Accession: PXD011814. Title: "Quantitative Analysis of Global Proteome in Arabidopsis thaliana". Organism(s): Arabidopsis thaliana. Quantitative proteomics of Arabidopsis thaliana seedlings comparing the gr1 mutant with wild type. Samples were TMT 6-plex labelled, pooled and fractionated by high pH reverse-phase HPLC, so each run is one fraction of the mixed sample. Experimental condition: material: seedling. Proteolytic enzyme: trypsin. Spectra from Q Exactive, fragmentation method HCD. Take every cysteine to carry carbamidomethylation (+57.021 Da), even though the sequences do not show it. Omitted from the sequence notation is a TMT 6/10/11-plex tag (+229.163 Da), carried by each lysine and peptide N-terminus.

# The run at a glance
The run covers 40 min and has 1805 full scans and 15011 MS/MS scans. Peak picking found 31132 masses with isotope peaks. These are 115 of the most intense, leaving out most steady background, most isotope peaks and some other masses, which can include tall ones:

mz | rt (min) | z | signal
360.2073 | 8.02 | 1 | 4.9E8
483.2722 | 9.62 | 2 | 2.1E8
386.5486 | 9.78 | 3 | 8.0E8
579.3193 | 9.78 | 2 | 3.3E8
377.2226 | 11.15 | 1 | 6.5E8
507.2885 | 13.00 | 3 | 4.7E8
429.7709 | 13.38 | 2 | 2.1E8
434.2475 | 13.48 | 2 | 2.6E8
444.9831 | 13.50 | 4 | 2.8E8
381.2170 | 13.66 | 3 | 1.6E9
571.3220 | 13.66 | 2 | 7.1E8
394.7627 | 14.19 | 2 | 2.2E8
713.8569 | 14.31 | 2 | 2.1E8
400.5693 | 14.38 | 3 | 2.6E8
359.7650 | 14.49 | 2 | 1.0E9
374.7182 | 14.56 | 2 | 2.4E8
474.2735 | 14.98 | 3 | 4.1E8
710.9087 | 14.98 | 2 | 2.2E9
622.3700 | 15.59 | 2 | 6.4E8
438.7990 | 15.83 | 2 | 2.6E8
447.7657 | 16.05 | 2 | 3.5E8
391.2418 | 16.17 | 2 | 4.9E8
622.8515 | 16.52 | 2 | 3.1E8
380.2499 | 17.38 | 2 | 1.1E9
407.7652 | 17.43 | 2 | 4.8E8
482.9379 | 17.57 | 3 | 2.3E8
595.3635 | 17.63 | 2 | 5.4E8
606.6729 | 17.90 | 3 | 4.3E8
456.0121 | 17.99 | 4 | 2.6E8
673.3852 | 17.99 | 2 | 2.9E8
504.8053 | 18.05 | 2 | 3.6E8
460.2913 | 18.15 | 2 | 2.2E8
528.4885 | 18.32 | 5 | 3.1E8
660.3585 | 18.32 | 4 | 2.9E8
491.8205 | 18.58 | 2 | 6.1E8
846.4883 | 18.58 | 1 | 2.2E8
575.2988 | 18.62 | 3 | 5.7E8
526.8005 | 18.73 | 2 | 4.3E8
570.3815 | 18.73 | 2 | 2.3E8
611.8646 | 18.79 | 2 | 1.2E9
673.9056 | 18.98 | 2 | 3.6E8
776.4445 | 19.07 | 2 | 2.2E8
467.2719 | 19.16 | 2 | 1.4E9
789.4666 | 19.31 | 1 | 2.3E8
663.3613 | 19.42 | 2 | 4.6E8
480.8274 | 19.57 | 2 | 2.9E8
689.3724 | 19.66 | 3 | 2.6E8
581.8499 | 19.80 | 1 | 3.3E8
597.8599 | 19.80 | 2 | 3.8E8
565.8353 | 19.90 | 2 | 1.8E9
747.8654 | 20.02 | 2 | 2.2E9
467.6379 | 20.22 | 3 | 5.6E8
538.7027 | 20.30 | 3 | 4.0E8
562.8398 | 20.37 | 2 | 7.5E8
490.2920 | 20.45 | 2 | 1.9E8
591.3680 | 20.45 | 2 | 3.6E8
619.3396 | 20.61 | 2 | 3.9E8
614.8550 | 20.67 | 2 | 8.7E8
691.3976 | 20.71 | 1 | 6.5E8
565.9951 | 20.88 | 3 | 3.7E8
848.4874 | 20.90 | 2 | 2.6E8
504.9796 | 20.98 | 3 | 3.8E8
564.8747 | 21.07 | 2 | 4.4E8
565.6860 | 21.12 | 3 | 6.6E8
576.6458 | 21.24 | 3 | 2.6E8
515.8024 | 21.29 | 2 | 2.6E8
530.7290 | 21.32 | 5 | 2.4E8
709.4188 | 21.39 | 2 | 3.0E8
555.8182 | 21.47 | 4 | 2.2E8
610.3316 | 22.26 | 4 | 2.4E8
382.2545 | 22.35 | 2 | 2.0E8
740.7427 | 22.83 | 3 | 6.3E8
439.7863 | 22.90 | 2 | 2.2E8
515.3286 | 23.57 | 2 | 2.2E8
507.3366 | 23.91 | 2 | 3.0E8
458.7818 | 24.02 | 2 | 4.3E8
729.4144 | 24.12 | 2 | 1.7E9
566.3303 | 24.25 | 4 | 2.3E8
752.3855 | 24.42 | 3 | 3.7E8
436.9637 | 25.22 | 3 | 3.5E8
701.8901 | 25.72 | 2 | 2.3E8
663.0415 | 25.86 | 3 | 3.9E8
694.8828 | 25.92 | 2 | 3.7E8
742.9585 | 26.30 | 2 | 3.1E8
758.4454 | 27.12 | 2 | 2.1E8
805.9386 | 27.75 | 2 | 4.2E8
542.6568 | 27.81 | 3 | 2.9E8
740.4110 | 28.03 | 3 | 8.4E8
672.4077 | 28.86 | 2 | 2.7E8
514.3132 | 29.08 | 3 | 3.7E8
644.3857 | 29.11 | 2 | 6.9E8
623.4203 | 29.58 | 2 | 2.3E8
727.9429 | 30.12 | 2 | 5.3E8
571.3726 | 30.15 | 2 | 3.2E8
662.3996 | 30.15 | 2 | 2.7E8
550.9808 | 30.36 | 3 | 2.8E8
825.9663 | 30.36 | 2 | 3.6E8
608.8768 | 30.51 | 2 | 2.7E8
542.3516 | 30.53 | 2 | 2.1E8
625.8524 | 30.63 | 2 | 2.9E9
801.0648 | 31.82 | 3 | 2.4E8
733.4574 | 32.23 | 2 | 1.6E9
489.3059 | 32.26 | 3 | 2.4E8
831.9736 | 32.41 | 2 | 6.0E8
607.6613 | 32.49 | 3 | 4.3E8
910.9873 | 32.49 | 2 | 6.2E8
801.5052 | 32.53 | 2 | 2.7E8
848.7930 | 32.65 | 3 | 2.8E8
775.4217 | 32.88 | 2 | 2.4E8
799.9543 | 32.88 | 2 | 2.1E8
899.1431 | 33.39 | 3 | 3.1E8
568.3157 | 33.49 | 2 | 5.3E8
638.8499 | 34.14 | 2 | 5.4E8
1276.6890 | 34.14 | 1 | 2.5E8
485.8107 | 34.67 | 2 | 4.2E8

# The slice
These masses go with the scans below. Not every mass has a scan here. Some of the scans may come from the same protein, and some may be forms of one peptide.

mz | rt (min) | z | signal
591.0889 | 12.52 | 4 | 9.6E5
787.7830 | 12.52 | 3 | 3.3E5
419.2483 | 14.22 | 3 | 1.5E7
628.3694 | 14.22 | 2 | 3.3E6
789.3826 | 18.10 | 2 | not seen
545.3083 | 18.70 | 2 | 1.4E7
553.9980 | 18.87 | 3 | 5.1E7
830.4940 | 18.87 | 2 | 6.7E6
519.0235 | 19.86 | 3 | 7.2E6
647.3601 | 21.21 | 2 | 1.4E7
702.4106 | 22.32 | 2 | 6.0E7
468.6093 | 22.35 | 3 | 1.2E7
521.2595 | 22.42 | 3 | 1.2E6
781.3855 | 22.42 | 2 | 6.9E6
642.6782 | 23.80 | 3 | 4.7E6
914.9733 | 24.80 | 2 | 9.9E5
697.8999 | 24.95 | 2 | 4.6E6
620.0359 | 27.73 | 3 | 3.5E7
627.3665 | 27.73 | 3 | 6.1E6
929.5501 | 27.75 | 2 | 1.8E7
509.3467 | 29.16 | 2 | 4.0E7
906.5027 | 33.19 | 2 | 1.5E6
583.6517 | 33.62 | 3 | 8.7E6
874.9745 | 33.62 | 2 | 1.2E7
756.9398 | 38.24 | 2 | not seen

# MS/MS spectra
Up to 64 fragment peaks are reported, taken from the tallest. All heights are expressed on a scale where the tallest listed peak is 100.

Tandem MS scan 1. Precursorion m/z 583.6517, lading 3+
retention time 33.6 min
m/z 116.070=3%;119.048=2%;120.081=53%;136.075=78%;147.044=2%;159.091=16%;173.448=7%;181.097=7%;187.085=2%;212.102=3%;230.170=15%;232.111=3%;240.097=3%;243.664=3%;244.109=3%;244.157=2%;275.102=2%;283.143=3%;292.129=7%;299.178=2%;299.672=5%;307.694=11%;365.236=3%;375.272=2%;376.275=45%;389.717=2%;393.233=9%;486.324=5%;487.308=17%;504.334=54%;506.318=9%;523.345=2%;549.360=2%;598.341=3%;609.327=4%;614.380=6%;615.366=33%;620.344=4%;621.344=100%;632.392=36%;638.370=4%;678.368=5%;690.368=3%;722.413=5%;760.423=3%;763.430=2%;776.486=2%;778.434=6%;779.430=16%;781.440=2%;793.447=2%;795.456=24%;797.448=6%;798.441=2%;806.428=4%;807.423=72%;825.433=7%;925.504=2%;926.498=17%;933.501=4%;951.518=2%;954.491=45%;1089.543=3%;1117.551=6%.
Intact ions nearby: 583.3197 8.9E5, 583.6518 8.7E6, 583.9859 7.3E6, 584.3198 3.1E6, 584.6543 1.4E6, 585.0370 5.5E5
Assignment: YLDWFYQQK
How sure: firm, 99%
Ion assignments: b3+ = 621.344 | imm(Y) = 136.075 | b4+ = 807.423 | y2+ = 504.334 | imm(F) = 120.081 | b5+ = 954.491 | y1+ = 376.275 | y3+ = 632.392 | y3-NH3+ = 615.366 | y4+ = 795.456 | y2-NH3+ = 487.308 | a5+ = 926.498 | imm(W) = 159.091 | a4+ = 779.430 | intact tag = 230.170 | b1+ = 393.233 | b2+ = 506.318 | internal YQ = 292.129 | b6+ = 1117.551 | y3-H2O+ = 614.380 | y4-NH3+ = 778.434 | y2-H2O+ = 486.324 | a1+ = 365.236 | y2-NH3++ = 244.157 | y4-NH3++ = 389.717 | y5-NH3+ = 925.504

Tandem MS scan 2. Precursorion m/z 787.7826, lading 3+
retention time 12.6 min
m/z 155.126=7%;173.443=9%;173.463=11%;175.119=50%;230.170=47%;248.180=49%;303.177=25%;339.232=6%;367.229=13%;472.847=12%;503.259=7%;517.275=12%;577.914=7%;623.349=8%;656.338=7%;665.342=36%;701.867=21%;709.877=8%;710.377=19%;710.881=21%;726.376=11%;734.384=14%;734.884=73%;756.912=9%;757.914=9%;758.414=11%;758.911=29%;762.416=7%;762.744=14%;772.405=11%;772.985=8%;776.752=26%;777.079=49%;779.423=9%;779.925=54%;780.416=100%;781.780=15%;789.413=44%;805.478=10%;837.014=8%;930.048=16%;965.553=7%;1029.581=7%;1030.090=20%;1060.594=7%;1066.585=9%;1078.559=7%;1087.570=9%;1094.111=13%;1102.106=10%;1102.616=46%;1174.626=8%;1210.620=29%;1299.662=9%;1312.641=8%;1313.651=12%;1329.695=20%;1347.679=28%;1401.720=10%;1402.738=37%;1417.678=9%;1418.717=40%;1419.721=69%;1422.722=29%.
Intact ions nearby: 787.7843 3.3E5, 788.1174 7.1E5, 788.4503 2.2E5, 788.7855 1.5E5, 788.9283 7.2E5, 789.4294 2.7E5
Assignment: KKPLSSSEQGEAEQR
How sure: good, 90%
Ion assignments: y1+ = 175.119 | intact tag = 230.170 | y2+ = 303.177 | b13++ = 1030.090 | b11++ = 930.048 | p-H2O+++ = 781.780 | b14++ = 1094.111 | b2++ = 472.847 | y13+ = 1417.678 | b8++ = 772.985 | b9++ = 837.014 | b4++ = 577.914 | b12++ = 965.553 | y4+ = 503.259

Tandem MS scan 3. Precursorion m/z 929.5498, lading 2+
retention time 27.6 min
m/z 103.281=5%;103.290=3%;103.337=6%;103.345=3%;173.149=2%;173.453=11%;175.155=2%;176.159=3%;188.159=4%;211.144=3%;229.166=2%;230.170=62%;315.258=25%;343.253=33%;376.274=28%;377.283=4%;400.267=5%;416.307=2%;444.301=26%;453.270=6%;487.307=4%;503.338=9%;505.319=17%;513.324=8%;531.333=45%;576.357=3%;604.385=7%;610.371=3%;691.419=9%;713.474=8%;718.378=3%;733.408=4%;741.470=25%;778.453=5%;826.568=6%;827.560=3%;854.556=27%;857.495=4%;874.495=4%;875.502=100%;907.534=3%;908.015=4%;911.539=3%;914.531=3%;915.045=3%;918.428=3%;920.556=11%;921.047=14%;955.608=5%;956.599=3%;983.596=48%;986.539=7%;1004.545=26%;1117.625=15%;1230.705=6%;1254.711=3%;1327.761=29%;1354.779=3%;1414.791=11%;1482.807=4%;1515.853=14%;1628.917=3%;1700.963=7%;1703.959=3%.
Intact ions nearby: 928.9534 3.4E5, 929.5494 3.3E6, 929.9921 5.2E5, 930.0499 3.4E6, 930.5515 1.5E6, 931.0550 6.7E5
Assignment: ITSPLLEPSSVEK
How sure: firm, 99%
Ion assignments: y6+ = 875.502 | intact tag = 230.170 | b7+ = 983.596 | b3+ = 531.333 | b1+ = 343.253 | y10+ = 1327.761 | y1+ = 376.274 | b6+ = 854.556 | b2+ = 444.301 | y7+ = 1004.545 | b5+ = 741.470 | a1+ = 315.258 | y2+ = 505.319 | y8+ = 1117.625 | y12+ = 1515.853 | p-NH3++ = 921.047 | y11+ = 1414.791 | p-H2O++ = 920.556 | a3+ = 503.338 | y4+ = 691.419 | b3-H2O+ = 513.324 | a5+ = 713.474 | y7-H2O+ = 986.539 | y3+ = 604.385 | internal PLLE = 453.270 | y9+ = 1230.705 | y5+ = 778.453 | y6-H2O+ = 857.495 | y2-H2O+ = 487.307 | b12+ = 1482.807 | b10+ = 1254.711 | internal PL = 211.144 | b4-H2O+ = 610.371 | a2+ = 416.307

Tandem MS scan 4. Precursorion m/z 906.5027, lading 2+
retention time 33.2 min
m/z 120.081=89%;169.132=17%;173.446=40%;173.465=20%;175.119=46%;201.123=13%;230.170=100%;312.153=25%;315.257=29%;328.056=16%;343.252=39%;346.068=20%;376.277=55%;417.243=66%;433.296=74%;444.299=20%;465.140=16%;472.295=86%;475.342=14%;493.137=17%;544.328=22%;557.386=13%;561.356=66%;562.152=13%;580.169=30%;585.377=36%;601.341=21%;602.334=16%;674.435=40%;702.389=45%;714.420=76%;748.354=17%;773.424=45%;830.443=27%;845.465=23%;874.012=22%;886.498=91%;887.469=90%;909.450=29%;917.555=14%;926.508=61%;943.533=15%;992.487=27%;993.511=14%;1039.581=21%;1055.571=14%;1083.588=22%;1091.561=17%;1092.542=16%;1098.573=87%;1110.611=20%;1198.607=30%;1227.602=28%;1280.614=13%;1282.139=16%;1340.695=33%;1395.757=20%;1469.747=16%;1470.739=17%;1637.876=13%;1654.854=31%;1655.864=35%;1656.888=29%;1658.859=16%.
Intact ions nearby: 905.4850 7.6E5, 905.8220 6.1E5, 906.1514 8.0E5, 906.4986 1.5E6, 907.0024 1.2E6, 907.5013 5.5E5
Assignment: LEIEPDIALGDLER
How sure: firm, 99%
Ion assignments: intact tag = 230.170 | y8+ = 886.498 | y10+ = 1098.573 | b2+ = 472.295 | b4+ = 714.420 | y3+ = 417.243 | b6+ = 926.508 | y1+ = 175.119 | y7+ = 773.424 | b1+ = 343.252 | b3+ = 585.377 | y12+ = 1340.695 | a1+ = 315.257 | y11+ = 1227.602 | b7+ = 1039.581 | a2+ = 444.299 | b11+ = 1395.757 | b8+ = 1110.611 | y13+ 13C = 1470.739 | y13+ = 1469.747 | b13+ = 1637.876 | a3+ = 557.386

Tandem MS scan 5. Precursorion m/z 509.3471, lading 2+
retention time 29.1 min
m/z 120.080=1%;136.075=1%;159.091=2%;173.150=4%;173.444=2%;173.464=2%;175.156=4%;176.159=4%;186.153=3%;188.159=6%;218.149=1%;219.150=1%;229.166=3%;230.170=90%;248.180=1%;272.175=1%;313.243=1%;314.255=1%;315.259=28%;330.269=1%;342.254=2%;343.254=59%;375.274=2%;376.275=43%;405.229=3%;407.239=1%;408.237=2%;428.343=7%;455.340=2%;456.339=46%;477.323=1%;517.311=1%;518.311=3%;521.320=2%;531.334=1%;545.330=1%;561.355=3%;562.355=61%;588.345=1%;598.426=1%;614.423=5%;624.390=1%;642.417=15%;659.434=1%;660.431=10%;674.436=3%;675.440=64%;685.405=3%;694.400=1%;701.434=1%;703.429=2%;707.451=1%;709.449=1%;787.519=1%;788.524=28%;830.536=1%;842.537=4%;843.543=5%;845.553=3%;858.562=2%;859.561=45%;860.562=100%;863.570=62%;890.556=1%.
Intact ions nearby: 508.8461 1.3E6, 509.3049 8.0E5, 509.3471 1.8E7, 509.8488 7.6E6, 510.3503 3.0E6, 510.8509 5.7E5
Assignment: unassigned

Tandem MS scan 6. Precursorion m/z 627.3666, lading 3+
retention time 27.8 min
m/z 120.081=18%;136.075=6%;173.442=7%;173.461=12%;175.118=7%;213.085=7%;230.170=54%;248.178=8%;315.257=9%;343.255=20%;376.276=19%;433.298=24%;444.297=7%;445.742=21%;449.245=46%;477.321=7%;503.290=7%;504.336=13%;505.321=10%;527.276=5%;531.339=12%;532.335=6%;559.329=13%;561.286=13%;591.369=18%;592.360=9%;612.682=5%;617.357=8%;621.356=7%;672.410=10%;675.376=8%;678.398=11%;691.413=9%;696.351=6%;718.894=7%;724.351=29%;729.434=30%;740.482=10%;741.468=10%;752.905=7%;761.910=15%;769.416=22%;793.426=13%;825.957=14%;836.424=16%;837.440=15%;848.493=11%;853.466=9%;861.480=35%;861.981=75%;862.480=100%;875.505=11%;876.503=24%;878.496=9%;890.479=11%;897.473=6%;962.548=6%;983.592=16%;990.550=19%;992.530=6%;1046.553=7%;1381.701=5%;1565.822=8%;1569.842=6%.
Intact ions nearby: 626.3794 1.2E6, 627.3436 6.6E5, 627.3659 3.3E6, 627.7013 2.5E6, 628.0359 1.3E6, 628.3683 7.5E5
Assignment: unassigned

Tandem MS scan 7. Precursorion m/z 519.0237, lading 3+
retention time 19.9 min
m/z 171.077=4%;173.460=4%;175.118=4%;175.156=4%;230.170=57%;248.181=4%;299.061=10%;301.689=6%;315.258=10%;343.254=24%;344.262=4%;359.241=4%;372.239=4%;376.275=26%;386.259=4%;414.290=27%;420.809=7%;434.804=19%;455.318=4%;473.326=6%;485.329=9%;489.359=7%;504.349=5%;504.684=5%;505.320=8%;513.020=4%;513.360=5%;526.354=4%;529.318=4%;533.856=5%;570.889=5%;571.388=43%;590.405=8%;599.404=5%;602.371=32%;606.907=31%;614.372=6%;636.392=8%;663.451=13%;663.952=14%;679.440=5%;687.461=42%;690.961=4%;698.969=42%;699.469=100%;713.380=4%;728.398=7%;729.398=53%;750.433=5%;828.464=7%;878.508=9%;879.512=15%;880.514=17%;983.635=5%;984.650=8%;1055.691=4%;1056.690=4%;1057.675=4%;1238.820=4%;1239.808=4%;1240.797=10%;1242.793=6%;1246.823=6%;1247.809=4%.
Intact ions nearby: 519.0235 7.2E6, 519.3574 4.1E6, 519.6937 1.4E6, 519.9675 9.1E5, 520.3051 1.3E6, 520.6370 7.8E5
Assignment: LAPKPTLK
How sure: firm, 99%
Ion assignments: intact tag = 230.170 | y6++ = 571.388 | y4+ = 687.461 | y7++ = 606.907 | b2+ = 414.290 | y1+ = 376.275 | b1+ = 343.254 | b4++ = 434.804 | a1+ = 315.258 | y3+ = 590.405 | y2+ = 489.359 | b6++ = 533.856 | p-H2O+++ = 513.020 | internal APK = 526.354
Looks chimeric with: AAIEDVQPEK/3 at m/z 519.97, with b3+ = 485.329 | y2+ = 505.320 | y3+ = 602.371 | b4+ = 614.372 | b5+ = 729.398 | b6+ = 828.464

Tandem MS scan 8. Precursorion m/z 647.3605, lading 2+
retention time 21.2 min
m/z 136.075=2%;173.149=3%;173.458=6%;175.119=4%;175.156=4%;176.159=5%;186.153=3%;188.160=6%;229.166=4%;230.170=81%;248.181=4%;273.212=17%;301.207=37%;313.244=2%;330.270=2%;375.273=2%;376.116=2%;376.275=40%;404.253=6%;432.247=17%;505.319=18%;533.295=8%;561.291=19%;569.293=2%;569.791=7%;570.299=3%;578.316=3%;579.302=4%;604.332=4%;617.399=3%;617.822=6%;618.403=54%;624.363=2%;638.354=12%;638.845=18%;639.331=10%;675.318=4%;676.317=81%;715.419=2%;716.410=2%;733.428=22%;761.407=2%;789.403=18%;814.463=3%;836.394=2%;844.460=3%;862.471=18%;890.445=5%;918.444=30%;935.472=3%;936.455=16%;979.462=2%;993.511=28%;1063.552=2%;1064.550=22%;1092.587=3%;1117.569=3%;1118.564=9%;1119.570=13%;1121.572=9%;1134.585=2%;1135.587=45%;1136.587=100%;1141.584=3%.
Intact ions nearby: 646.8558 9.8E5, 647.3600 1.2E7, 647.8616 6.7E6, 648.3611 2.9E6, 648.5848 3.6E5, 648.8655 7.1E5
Assignment: AMEDLEK
How sure: firm, 99%
Ion assignments: b4+ = 676.317 | intact tag = 230.170 | y3+ = 618.403 | y1+ = 376.275 | b1+ = 301.207 | b6+ = 918.444 | y6+ = 993.511 | y4+ = 733.428 | b3+ = 561.291 | b5+ = 789.403 | p-NH3++ = 638.845 | y2+ = 505.319 | y5+ = 862.471 | a1+ = 273.212 | b2+ = 432.247 | p-H2O++ = 638.354 | a3+ = 533.295 | a2+ = 404.253 | a6+ = 890.445 | y5-H2O+ = 844.460 | a5+ = 761.407 | y4-H2O+ = 715.419 | internal MED = 376.116

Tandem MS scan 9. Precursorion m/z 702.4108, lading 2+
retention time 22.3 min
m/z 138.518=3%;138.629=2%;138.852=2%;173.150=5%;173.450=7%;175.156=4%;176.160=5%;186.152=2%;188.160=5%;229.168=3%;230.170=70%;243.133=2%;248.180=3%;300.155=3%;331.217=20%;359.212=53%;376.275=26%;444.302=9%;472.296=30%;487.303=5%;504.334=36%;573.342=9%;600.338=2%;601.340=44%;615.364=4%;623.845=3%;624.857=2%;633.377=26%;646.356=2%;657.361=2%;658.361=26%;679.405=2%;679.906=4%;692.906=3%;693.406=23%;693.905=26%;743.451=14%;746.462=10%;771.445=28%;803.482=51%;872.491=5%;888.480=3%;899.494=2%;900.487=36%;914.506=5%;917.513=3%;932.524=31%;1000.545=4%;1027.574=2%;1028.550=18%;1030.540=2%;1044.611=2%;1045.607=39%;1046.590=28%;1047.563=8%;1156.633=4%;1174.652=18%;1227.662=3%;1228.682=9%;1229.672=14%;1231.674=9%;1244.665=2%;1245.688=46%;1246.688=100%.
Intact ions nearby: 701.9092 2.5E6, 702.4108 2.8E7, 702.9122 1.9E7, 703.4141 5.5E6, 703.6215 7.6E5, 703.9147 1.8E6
Assignment: ELEGLEQK
How sure: firm, 99%
Ion assignments: intact tag = 230.170 | b1+ = 359.212 | y5+ = 803.482 | b3+ = 601.340 | y7+ = 1045.607 | b6+ = 900.487 | y2+ = 504.334 | y6+ = 932.524 | b2+ = 472.296 | b5+ = 771.445 | y3+ = 633.377 | y1+ = 376.275 | b4+ = 658.361 | p-H2O++ 13C = 693.905 | p-H2O++ = 693.406 | a1+ = 331.217 | b7+ = 1028.550 | a5+ = 743.451 | y4+ = 746.462 | a2+ = 444.302 | a3+ = 573.342 | a6+ = 872.491 | y2-NH3+ = 487.303 | y6-H2O+ = 914.506 | a7+ = 1000.545 | y3-H2O+ = 615.364 | internal LEG = 300.155 | internal LE = 243.133

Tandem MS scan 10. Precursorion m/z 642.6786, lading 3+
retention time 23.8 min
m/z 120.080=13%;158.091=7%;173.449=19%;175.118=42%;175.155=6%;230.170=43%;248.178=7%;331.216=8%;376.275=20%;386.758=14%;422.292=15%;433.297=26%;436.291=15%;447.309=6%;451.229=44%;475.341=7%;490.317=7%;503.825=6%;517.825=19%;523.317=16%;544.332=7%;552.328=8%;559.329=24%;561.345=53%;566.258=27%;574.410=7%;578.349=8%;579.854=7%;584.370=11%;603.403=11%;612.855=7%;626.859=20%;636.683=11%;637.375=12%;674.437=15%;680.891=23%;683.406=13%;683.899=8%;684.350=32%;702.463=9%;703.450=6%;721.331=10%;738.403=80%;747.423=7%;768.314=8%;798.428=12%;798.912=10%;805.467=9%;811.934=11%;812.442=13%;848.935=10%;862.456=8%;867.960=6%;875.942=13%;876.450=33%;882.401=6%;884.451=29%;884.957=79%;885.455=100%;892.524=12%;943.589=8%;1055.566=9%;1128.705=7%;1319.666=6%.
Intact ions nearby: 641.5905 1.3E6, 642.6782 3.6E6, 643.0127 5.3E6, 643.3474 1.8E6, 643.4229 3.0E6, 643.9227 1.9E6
Assignment: TLDKELSN[+0.9840]DFER
How sure: firm, 98%
Ion assignments: b9++ = 738.403 | y3+ = 451.229 | intact tag = 230.170 | y1+ = 175.118 | b11++ = 876.450 | y9++ = 684.350 | y4+ = 566.258 | b3+ = 559.329 | b8++ = 680.891 | b5++ = 523.317 | imm(F) = 120.080 | b10++ 13C = 812.442 | b10++ = 811.934 | p-H2O+++ = 636.683 | b1+ = 331.216 | y6+ = 768.314 | b6++ = 579.854 | y1-NH3+ = 158.091

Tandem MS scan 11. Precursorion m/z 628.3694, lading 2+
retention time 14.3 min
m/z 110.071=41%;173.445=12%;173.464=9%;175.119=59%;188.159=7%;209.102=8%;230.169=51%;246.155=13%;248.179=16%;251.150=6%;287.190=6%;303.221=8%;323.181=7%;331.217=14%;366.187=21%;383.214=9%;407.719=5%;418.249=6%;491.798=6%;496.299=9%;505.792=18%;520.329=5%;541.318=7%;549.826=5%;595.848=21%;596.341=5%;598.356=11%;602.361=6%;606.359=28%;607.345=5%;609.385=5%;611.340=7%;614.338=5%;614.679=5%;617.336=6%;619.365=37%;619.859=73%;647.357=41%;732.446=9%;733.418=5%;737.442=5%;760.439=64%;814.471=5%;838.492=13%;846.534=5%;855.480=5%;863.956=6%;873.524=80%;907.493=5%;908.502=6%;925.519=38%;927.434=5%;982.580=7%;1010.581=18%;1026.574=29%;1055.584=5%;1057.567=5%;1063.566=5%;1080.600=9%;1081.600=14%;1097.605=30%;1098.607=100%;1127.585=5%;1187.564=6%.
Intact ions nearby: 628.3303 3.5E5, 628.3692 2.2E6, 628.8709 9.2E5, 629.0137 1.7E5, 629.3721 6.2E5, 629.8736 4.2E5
Assignment: TSTQLLHAR
How sure: firm, 99%
Ion assignments: b6+ = 873.524 | p-NH3++ = 619.859 | b5+ = 760.439 | y1+ = 175.119 | intact tag = 230.169 | b4+ = 647.357 | imm(H) = 110.071 | y8+ = 925.519 | p-H2O++ = 619.365 | y3-NH3+ = 366.187 | b7++ = 505.792 | b7+ = 1010.581 | b1+ = 331.217 | y2+ = 246.155 | y7+ = 838.492 | y4+ = 496.299 | y3+ = 383.214 | a5+ = 732.446 | internal HA = 209.102 | a1+ = 303.221 | b8++ = 541.318 | a7+ = 982.580 | internal LH = 251.150 | y8-NH3+ = 908.502 | b2+ = 418.249 | y6+ = 737.442 | y5+ = 609.385

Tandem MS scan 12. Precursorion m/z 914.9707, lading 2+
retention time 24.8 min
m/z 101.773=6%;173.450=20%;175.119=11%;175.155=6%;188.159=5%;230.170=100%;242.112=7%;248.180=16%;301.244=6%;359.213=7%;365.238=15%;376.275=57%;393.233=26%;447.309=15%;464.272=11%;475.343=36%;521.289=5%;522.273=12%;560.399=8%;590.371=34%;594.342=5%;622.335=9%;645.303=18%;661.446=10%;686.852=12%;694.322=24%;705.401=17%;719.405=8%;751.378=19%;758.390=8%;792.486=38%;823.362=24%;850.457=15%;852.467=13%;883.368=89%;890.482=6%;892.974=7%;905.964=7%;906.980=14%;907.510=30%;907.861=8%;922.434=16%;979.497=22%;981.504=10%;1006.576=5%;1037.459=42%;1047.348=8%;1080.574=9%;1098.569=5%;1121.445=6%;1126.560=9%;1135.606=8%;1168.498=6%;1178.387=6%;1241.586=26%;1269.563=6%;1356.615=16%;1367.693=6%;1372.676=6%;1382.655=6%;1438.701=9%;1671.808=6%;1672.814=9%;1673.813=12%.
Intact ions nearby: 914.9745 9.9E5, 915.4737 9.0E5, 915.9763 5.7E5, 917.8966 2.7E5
Assignment: YEGDEVN[+0.9840]MTLAK
How sure: firm, 99%
Ion assignments: intact tag = 230.170 | y1+ = 376.275 | b7+ = 1037.459 | y5+ = 792.486 | y6+ = 907.510 | b1+ = 393.233 | b4+ = 694.322 | b5+ = 823.362 | b6+ = 922.434 | y2+ = 447.309 | a1+ = 365.238 | b2+ = 522.273 | y4+ = 661.446 | y3+ = 560.399 | y8+ = 1135.606 | p-H2O++ = 905.964 | b9+ = 1269.563 | b8+ = 1168.498 | y6-NH3+ = 890.482 | y7+ = 1006.576

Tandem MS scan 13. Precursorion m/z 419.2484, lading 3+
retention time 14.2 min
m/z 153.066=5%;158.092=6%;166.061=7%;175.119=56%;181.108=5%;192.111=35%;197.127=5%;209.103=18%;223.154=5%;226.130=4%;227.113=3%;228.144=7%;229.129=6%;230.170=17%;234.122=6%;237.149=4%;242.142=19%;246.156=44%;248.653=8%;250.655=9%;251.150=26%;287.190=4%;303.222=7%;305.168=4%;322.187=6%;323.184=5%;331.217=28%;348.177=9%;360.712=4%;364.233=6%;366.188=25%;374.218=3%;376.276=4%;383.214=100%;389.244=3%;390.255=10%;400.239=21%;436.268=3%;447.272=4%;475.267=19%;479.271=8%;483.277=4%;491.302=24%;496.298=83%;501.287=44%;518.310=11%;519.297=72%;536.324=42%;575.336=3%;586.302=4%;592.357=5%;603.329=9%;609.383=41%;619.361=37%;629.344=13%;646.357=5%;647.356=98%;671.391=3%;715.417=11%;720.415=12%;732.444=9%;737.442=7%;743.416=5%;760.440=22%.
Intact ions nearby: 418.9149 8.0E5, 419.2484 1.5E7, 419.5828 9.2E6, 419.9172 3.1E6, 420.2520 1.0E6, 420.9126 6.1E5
Same neutral mass as scan 11, at another charge and at about the same time. Shared peaks include scan 11's b4+, b5+, y1+, y2+, y3+, y4+, y5+ and y6+.
Assignment: TSTQLLHAR
How sure: firm, 99%
Ion assignments: y3+ = 383.214 | b4+ = 647.356 | y4+ = 496.298 | b3+ = 519.297 | y1+ = 175.119 | y2+ = 246.156 | b3-H2O+ = 501.287 | y5+ = 609.383 | a4+ = 619.361 | y3++ = 192.111 | b1+ = 331.217 | internal LH = 251.150 | y3-NH3+ = 366.188 | a3+ = 491.302 | b5+ = 760.440 | b2-H2O+ = 400.239 | internal HA = 209.103 | intact tag = 230.170 | b4-H2O+ = 629.344 | y6-NH3+ = 720.415 | a2+ = 390.255 | a5+ = 732.444 | y4++ = 248.653 | y4-NH3+ = 479.271 | y2-H2O+ = 228.144 | a1+ = 303.222 | y6+ = 737.442 | y2-NH3+ = 229.129 | y1-NH3+ = 158.092 | internal LHA = 322.187 | internal LLH = 364.233 | b5-NH3+ = 743.416 | internal HA-CO = 181.108 | y5-NH3+ = 592.357 | internal LH-CO = 223.154 | y6-NH3++ = 360.712

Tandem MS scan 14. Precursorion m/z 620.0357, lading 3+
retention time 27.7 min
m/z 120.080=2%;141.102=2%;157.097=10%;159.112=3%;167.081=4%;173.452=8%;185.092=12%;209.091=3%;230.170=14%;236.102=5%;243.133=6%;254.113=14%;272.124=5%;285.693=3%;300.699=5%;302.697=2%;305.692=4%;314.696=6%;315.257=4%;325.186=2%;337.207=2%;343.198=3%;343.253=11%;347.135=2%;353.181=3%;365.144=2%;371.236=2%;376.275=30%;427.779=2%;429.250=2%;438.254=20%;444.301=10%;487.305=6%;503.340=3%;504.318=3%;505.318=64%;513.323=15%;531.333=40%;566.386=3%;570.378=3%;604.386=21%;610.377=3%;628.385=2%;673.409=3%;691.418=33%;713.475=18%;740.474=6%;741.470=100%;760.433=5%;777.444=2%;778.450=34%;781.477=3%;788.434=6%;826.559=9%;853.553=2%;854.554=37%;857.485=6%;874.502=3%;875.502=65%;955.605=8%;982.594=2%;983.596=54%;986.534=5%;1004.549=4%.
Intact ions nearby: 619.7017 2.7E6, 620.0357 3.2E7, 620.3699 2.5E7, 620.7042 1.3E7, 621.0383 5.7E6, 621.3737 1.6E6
Same neutral mass as scan 3, in a different charge state and at about the same time. Recurring here: that scan's b7+, y1+, y2+, y3+, y4+, y5+, y6+ and y7+.
Assignment: ITSPLLEPSSVEK
How sure: firm, 99%
Ion assignments: b5+ = 741.470 | y6+ = 875.502 | y2+ = 505.318 | b7+ = 983.596 | b3+ = 531.333 | b6+ = 854.554 | y5+ = 778.450 | y4+ = 691.418 | y1+ = 376.275 | y3+ = 604.386 | y6++ = 438.254 | a5+ = 713.475 | b3-H2O+ = 513.323 | intact tag = 230.170 | internal PSS-H2O = 254.113 | internal SP = 185.092 | b1+ = 343.253 | internal SP-CO = 157.097 | b2+ = 444.301 | a6+ = 826.559 | a7+ = 955.605 | y2-H2O+ = 487.305 | internal LE = 243.133 | y6-H2O+ = 857.485 | y5-H2O+ = 760.433 | y7-H2O+ = 986.534 | internal PSS = 272.124 | y7+ = 1004.549 | internal SP-H2O = 167.081 | a1+ = 315.257 | a3+ = 503.340 | y4-H2O+ = 673.409 | b4-H2O+ = 610.377 | y4-H2O++ = 337.207 | b4+ = 628.385 | y6-H2O++ = 429.250 | y3++ = 302.697

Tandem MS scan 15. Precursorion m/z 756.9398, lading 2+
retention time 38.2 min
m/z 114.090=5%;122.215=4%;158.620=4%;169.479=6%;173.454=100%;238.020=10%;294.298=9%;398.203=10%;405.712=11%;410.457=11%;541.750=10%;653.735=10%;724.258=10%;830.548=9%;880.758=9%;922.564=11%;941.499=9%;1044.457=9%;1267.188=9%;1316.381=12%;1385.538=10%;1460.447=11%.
Assignment: unidentified

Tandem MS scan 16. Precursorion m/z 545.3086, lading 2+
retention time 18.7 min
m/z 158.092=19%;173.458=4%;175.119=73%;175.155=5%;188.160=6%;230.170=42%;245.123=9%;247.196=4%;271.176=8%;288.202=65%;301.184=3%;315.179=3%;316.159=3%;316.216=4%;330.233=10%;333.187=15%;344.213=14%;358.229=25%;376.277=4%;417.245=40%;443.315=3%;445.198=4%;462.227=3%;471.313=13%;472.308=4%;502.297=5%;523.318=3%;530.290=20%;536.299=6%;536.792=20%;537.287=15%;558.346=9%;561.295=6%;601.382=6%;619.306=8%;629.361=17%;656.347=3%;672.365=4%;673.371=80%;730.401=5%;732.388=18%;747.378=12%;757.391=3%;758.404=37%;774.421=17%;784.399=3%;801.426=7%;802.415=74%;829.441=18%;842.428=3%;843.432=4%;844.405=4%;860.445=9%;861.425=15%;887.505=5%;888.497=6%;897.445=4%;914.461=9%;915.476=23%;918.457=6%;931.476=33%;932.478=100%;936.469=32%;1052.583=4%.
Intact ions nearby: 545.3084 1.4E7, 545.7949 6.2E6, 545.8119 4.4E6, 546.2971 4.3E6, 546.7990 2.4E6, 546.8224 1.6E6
Assignment: QLSDELR
How sure: tentative, 50%
Other possibilities: QISDELR [tentative, 50%]
These differ only by I and L, which have the same mass.
Ion assignments for the leading candidate: b4+ = 673.371 | b5+ = 802.415 | y1+ = 175.119 | y2+ = 288.202 | intact tag = 230.170 | y3+ = 417.245 | b1+ = 358.229 | p-NH3++ = 536.792 | y1-NH3+ = 158.092 | y6+ = 732.388 | a5+ = 774.421 | b2+ = 471.313 | a1+ = 330.233 | b3+ = 558.346 | y2-NH3+ = 271.176 | y5+ = 619.306 | p-H2O++ = 536.299 | a2+ = 443.315 | b5-H2O+ = 784.399 | b4-NH3+ = 656.347

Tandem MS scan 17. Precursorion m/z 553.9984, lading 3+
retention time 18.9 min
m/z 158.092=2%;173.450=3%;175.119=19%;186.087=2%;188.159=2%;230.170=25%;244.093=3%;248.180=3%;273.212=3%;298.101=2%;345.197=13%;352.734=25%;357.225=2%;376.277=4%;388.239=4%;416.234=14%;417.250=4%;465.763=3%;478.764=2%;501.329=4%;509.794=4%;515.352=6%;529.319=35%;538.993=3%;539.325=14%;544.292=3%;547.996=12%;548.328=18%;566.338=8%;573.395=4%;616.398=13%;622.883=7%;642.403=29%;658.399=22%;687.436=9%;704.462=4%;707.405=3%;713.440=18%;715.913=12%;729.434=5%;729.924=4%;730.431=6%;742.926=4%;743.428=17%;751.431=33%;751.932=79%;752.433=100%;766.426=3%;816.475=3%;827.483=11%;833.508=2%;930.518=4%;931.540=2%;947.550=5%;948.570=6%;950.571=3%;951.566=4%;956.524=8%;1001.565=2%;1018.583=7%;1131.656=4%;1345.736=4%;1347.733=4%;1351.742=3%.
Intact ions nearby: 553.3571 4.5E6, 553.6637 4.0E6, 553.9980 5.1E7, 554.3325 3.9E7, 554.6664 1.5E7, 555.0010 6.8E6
Assignment: DALLANEATKR
How sure: firm, 99%
Ion assignments: b3+ = 529.319 | b4+ = 642.403 | intact tag = 230.170 | y4++ = 352.734 | y10++ = 658.399 | y1+ = 175.119 | b5+ = 713.440 | p-NH3+++ = 548.328 | b2+ = 416.234 | b1+ = 345.197 | y3-NH3+ = 616.398 | p-H2O+++ = 547.996 | b6+ = 827.483 | y4-NH3+ = 687.436 | b7+ = 956.524 | y8++ = 566.338 | y9++ = 622.883 | y7+ = 1018.583 | y2-NH3+ = 515.352 | y6+ = 947.550 | y4+ = 704.462 | y6-NH3+ = 930.518 | y7++ = 509.794 | a2+ = 388.239 | a3+ = 501.329 | y6-NH3++ = 465.763 | y5-NH3+ = 816.475 | internal NE = 244.093 | internal AN = 186.087 | y7-NH3+ = 1001.565 | y5+ = 833.508 | y1-NH3+ = 158.092

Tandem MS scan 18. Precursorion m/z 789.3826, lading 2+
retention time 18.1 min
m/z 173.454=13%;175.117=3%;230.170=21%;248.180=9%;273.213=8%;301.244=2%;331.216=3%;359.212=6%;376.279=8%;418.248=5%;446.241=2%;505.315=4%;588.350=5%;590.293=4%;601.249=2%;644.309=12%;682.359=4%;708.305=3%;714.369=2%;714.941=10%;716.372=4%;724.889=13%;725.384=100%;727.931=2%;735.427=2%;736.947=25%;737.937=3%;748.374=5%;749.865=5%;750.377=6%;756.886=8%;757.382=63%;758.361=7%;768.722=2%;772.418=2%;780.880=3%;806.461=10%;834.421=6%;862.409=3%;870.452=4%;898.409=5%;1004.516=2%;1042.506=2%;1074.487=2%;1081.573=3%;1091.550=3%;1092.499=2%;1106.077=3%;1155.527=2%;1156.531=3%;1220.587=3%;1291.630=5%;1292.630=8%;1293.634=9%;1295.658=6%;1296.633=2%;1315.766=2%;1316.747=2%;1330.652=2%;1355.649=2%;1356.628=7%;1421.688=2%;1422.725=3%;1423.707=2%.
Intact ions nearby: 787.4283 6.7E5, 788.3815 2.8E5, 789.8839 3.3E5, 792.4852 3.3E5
Assignment: ESM[+15.9949]DAFM[+15.9949]EK
How sure: good, 90%
Ion assignments: p-CH4SO++ = 757.382 | intact tag = 230.170 | b4-CH4SO+ = 644.309 | y5-CH4SO+ = 806.461 | y1+ = 376.279 | b1+ = 359.212 | a2+ = 418.248 | y3-CH4SO+ = 588.350 | y2+ = 505.315 | y5+ = 870.452 | b4+ = 708.305 | b6-CH4SO+ = 862.409 | a1+ = 331.216 | p-NH3++ = 780.880 | b2+ = 446.241

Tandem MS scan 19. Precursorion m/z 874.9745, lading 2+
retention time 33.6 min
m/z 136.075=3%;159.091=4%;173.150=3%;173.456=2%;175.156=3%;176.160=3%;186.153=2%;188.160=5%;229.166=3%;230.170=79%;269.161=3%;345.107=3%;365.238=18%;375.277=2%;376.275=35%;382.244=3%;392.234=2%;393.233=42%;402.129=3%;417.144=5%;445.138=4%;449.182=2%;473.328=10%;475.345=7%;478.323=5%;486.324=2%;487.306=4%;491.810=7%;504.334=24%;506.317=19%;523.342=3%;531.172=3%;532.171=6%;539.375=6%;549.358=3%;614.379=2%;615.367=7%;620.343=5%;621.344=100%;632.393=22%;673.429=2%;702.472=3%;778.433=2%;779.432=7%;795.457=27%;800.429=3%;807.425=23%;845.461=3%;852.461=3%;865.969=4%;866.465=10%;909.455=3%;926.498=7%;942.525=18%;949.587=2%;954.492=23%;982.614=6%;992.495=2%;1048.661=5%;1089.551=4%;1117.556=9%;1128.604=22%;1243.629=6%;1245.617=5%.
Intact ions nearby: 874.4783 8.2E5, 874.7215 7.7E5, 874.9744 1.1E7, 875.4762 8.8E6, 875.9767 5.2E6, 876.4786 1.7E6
Same neutral mass as scan 1, in a different charge state and at about the same time. The peaks in common include scan 1's b3+, b4+, b5+, b6+, y1+, y2+, y3+ and y4+.
Assignment: YLDWFYQQK
How sure: firm, 99%
Ion assignments: b3+ = 621.344 | intact tag = 230.170 | b1+ = 393.233 | y1+ = 376.275 | y4+ = 795.457 | y2+ = 504.334 | b4+ = 807.425 | b5+ = 954.492 | y6+ = 1128.604 | y3+ = 632.393 | b2+ = 506.317 | y5+ = 942.525 | a1+ = 365.238 | p-NH3++ = 866.465 | b6+ = 1117.556 | y3-NH3+ = 615.367 | a5+ = 926.498 | a4+ = 779.432 | y7+ = 1243.629 | b7+ = 1245.617 | a2+ = 478.323 | y2-NH3+ = 487.306 | imm(W) = 159.091 | p-H2O++ = 865.969 | imm(Y) = 136.075 | internal DWF = 449.182 | y4-NH3+ = 778.433 | y3-H2O+ = 614.379 | y2-H2O+ = 486.324

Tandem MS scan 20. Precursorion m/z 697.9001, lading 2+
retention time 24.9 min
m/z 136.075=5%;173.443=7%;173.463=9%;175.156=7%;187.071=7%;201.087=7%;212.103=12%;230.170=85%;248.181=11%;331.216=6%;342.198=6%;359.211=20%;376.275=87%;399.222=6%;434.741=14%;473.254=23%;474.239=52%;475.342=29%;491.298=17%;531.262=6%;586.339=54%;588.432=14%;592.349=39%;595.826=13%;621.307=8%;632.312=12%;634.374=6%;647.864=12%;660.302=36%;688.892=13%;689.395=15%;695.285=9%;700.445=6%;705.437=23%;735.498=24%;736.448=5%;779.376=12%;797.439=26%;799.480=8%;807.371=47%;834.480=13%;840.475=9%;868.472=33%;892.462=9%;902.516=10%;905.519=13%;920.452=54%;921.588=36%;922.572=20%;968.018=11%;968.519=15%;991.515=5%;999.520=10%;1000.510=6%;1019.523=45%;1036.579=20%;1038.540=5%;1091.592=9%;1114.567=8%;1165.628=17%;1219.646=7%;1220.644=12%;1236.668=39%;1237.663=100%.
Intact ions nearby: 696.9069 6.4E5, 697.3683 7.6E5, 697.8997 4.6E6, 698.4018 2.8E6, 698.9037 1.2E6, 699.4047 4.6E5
Assignment: EDGEFLVK
How sure: firm, 99%
Ion assignments: y1+ = 376.275 | intact tag = 230.170 | b6+ = 920.452 | b2+ = 474.239 | b5+ = 807.371 | b7+ = 1019.523 | b4+ = 660.302 | y2+ = 475.342 | y4+ = 735.498 | b1+ = 359.211 | y7+ = 1036.579 | p-NH3++ = 689.395 | y3+ = 588.432 | p-H2O++ = 688.892 | a4+ = 632.312 | a5+ = 779.376 | a6+ = 892.462 | a1+ = 331.216 | b3+ = 531.262

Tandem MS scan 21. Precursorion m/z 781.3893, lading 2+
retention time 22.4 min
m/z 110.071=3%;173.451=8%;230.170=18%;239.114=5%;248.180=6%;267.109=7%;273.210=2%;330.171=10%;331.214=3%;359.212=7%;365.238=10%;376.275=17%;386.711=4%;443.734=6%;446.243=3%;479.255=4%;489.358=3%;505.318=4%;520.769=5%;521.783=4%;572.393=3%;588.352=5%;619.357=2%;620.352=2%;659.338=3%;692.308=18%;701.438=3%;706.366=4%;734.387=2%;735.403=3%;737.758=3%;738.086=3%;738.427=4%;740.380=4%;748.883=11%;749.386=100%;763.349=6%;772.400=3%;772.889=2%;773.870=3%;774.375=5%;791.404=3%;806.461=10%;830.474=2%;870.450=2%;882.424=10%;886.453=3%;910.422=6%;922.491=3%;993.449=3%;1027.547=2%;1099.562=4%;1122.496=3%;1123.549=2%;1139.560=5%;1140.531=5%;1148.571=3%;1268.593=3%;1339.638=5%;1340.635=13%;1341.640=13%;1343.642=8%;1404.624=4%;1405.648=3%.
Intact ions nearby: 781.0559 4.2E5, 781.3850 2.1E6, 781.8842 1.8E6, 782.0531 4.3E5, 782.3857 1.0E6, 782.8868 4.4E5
Against scan 18, the neutral mass is about 15.99 Da lighter. Recurring here: scan 18's b1+, b2+, y1+, y2+ and y5+. Shifted by that mass: scan 18's b4+ to 692.308.
Assignment: ESMDAFM[+15.9949]EK
How sure: firm, 99%
Ion assignments: p-CH4SO++ = 749.386 | b4+ = 692.308 | intact tag = 230.170 | y1+ = 376.275 | a6+ = 882.424 | y5-CH4SO+ = 806.461 | b1+ = 359.212 | b5+ = 763.349 | b6+ = 910.422 | y8-CH4SO+ = 1139.560 | y3-CH4SO+ = 588.352 | y2+ = 505.318 | b2+ = 446.243 | b8-CH4SO+ = 1122.496 | a1+ = 331.214 | b7-CH4SO+ = 993.449 | y5+ = 870.450

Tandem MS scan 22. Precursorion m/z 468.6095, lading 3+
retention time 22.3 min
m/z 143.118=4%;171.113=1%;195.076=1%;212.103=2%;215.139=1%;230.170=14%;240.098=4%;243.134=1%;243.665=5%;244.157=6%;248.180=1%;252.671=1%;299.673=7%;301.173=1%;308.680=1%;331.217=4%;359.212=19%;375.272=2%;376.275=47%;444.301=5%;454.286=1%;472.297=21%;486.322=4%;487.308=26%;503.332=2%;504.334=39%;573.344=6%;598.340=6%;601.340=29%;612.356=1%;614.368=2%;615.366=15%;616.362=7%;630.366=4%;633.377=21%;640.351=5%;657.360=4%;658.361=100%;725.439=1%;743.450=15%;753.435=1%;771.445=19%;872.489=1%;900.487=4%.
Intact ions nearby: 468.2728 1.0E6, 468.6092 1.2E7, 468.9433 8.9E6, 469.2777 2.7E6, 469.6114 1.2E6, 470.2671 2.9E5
The same neutral mass as scan 9, at another charge and at about the same time. Recurring here: scan 9's b2+, b3+, b4+, b5+, b6+, y1+, y2+ and y3+.
Assignment: ELEGLEQK
How sure: firm, 99%
Ion assignments: b4+ = 658.361 | y1+ = 376.275 | y2+ = 504.334 | b3+ = 601.340 | y2-NH3+ = 487.308 | y3+ = 633.377 | b2+ = 472.297 | b1+ = 359.212 | b5+ = 771.445 | a5+ = 743.450 | y3-H2O+ = 615.366 | intact tag = 230.170 | y2-NH3++ = 244.157 | a3+ = 573.344 | a2+ = 444.301 | b4-H2O+ = 640.351 | a1+ = 331.217 | internal GL-CO = 143.118 | y2-H2O+ = 486.322 | a4+ = 630.366 | b6+ = 900.487 | b5-H2O+ = 753.435 | internal GL = 171.113 | b2-H2O+ = 454.286 | a6+ = 872.489 | internal LE-CO = 215.139 | internal LE = 243.134 | y2++ = 252.671 | y3-NH3++ = 308.680

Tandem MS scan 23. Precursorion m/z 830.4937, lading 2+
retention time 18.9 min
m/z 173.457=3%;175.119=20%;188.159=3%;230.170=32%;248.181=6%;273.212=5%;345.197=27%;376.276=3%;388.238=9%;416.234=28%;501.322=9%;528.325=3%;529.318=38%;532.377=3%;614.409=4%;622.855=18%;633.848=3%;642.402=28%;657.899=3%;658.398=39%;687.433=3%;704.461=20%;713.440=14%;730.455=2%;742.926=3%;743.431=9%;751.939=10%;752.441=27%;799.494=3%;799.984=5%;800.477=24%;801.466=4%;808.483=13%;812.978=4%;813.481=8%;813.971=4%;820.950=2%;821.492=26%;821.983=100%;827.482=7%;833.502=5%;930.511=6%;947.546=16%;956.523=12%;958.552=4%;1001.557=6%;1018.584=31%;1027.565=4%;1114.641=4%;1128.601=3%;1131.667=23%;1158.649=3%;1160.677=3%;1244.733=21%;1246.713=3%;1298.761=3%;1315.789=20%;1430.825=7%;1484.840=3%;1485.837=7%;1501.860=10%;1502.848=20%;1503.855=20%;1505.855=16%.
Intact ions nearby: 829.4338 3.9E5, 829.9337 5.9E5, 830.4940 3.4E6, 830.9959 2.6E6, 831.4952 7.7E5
Same neutral mass as scan 17, at another charge and at about the same time. The peaks in common include that scan's b6+, b7+, y1+, y4+, y5+, y6+, y7+ and y10++.
Assignment: DALLANEATKR
How sure: firm, 99%
Ion assignments: p-NH3++ = 821.983 | y10++ = 658.398 | b3+ = 529.318 | intact tag = 230.170 | y7+ = 1018.584 | b4+ = 642.402 | b2+ = 416.234 | b1+ = 345.197 | p-H2O++ = 821.492 | y8+ = 1131.667 | y4+ = 704.461 | y1+ = 175.119 | y10+ = 1315.789 | y6+ = 947.546 | b5+ = 713.440 | b7+ = 956.523 | a3+ = 501.322 | b10++ = 743.431 | a2+ = 388.238 | b6+ = 827.482 | y7-NH3+ = 1001.557 | y5+ = 833.502 | y8-NH3+ = 1114.641 | a4+ = 614.409 | b8+ = 1027.565 | b9+ = 1128.601 | y2+ = 532.377 | y4-NH3+ = 687.433 | y10-NH3+ = 1298.761

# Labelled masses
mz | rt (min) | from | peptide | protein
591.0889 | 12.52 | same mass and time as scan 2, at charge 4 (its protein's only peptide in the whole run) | KKPLSSSEQGEAEQR | Uncharacterized protein At5g06430 (Q67XM4) (rests on one peptide)
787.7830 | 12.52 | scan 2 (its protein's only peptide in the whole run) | KKPLSSSEQGEAEQR | Uncharacterized protein At5g06430 (Q67XM4) (rests on one peptide)
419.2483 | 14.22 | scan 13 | TSTQLLHAR | ANN1
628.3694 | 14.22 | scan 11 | TSTQLLHAR | ANN1
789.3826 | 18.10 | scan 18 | ESM[+15.9949]DAFM[+15.9949]EK | At4g24830
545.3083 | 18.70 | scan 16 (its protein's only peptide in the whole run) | QLSDELR (I or L uncertain) | DXS (rests on one peptide)
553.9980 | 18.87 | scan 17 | DALLANEATKR | ANN1
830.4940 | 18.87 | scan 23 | DALLANEATKR | ANN1
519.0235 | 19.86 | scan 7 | LAPKPTLK | PGI1
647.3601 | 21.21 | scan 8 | AMEDLEK | PGI1
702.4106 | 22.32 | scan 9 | ELEGLEQK | At4g24830
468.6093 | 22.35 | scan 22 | ELEGLEQK | At4g24830
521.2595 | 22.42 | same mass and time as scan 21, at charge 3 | ESMDAFM[+15.9949]EK | At4g24830
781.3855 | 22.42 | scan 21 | ESMDAFM[+15.9949]EK | At4g24830
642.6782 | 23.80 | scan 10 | TLDKELSN[+0.9840]DFER | ANN1
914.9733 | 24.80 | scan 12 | YEGDEVN[+0.9840]MTLAK | ANN1
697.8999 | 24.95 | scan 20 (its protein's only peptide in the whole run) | EDGEFLVK | Urease accessory protein G (A0A7G2EHD2) (rests on one peptide)
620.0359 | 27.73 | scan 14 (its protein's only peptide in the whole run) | ITSPLLEPSSVEK | PAE1 (or a close relative) (rests on one peptide)
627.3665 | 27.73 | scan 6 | not assigned | -
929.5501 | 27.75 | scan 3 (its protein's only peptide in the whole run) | ITSPLLEPSSVEK | PAE1 (or a close relative) (rests on one peptide)
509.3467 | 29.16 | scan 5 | not assigned | -
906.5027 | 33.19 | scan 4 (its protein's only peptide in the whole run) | LEIEPDIALGDLER | VHA-a1 (rests on one peptide)
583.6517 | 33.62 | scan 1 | YLDWFYQQK | PGI1
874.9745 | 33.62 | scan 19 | YLDWFYQQK | PGI1
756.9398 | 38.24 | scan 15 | not assigned | -

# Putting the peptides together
- Scans 1, 7, 8 and 19: 3 peptides of Glucose-6-phosphate isomerase 1, chloroplastic (PGI1, Q8H103). These scans cover residues 78-86, 117-123 and 145-152 of its 613 residues.
- Scans 9, 18, 21 and 22: 2 peptides of Argininosuccinate synthase, chloroplastic (At4g24830, Q9SZX3). These scans cover residues 137-144 and 417-425 of its 494 residues.
- Scans 10, 11, 12, 13, 17 and 23: 4 peptides of Annexin D1 (ANN1, Q9SYT0). These scans cover residues 64-75, 88-98, 114-122 and 158-169 of its 317 residues.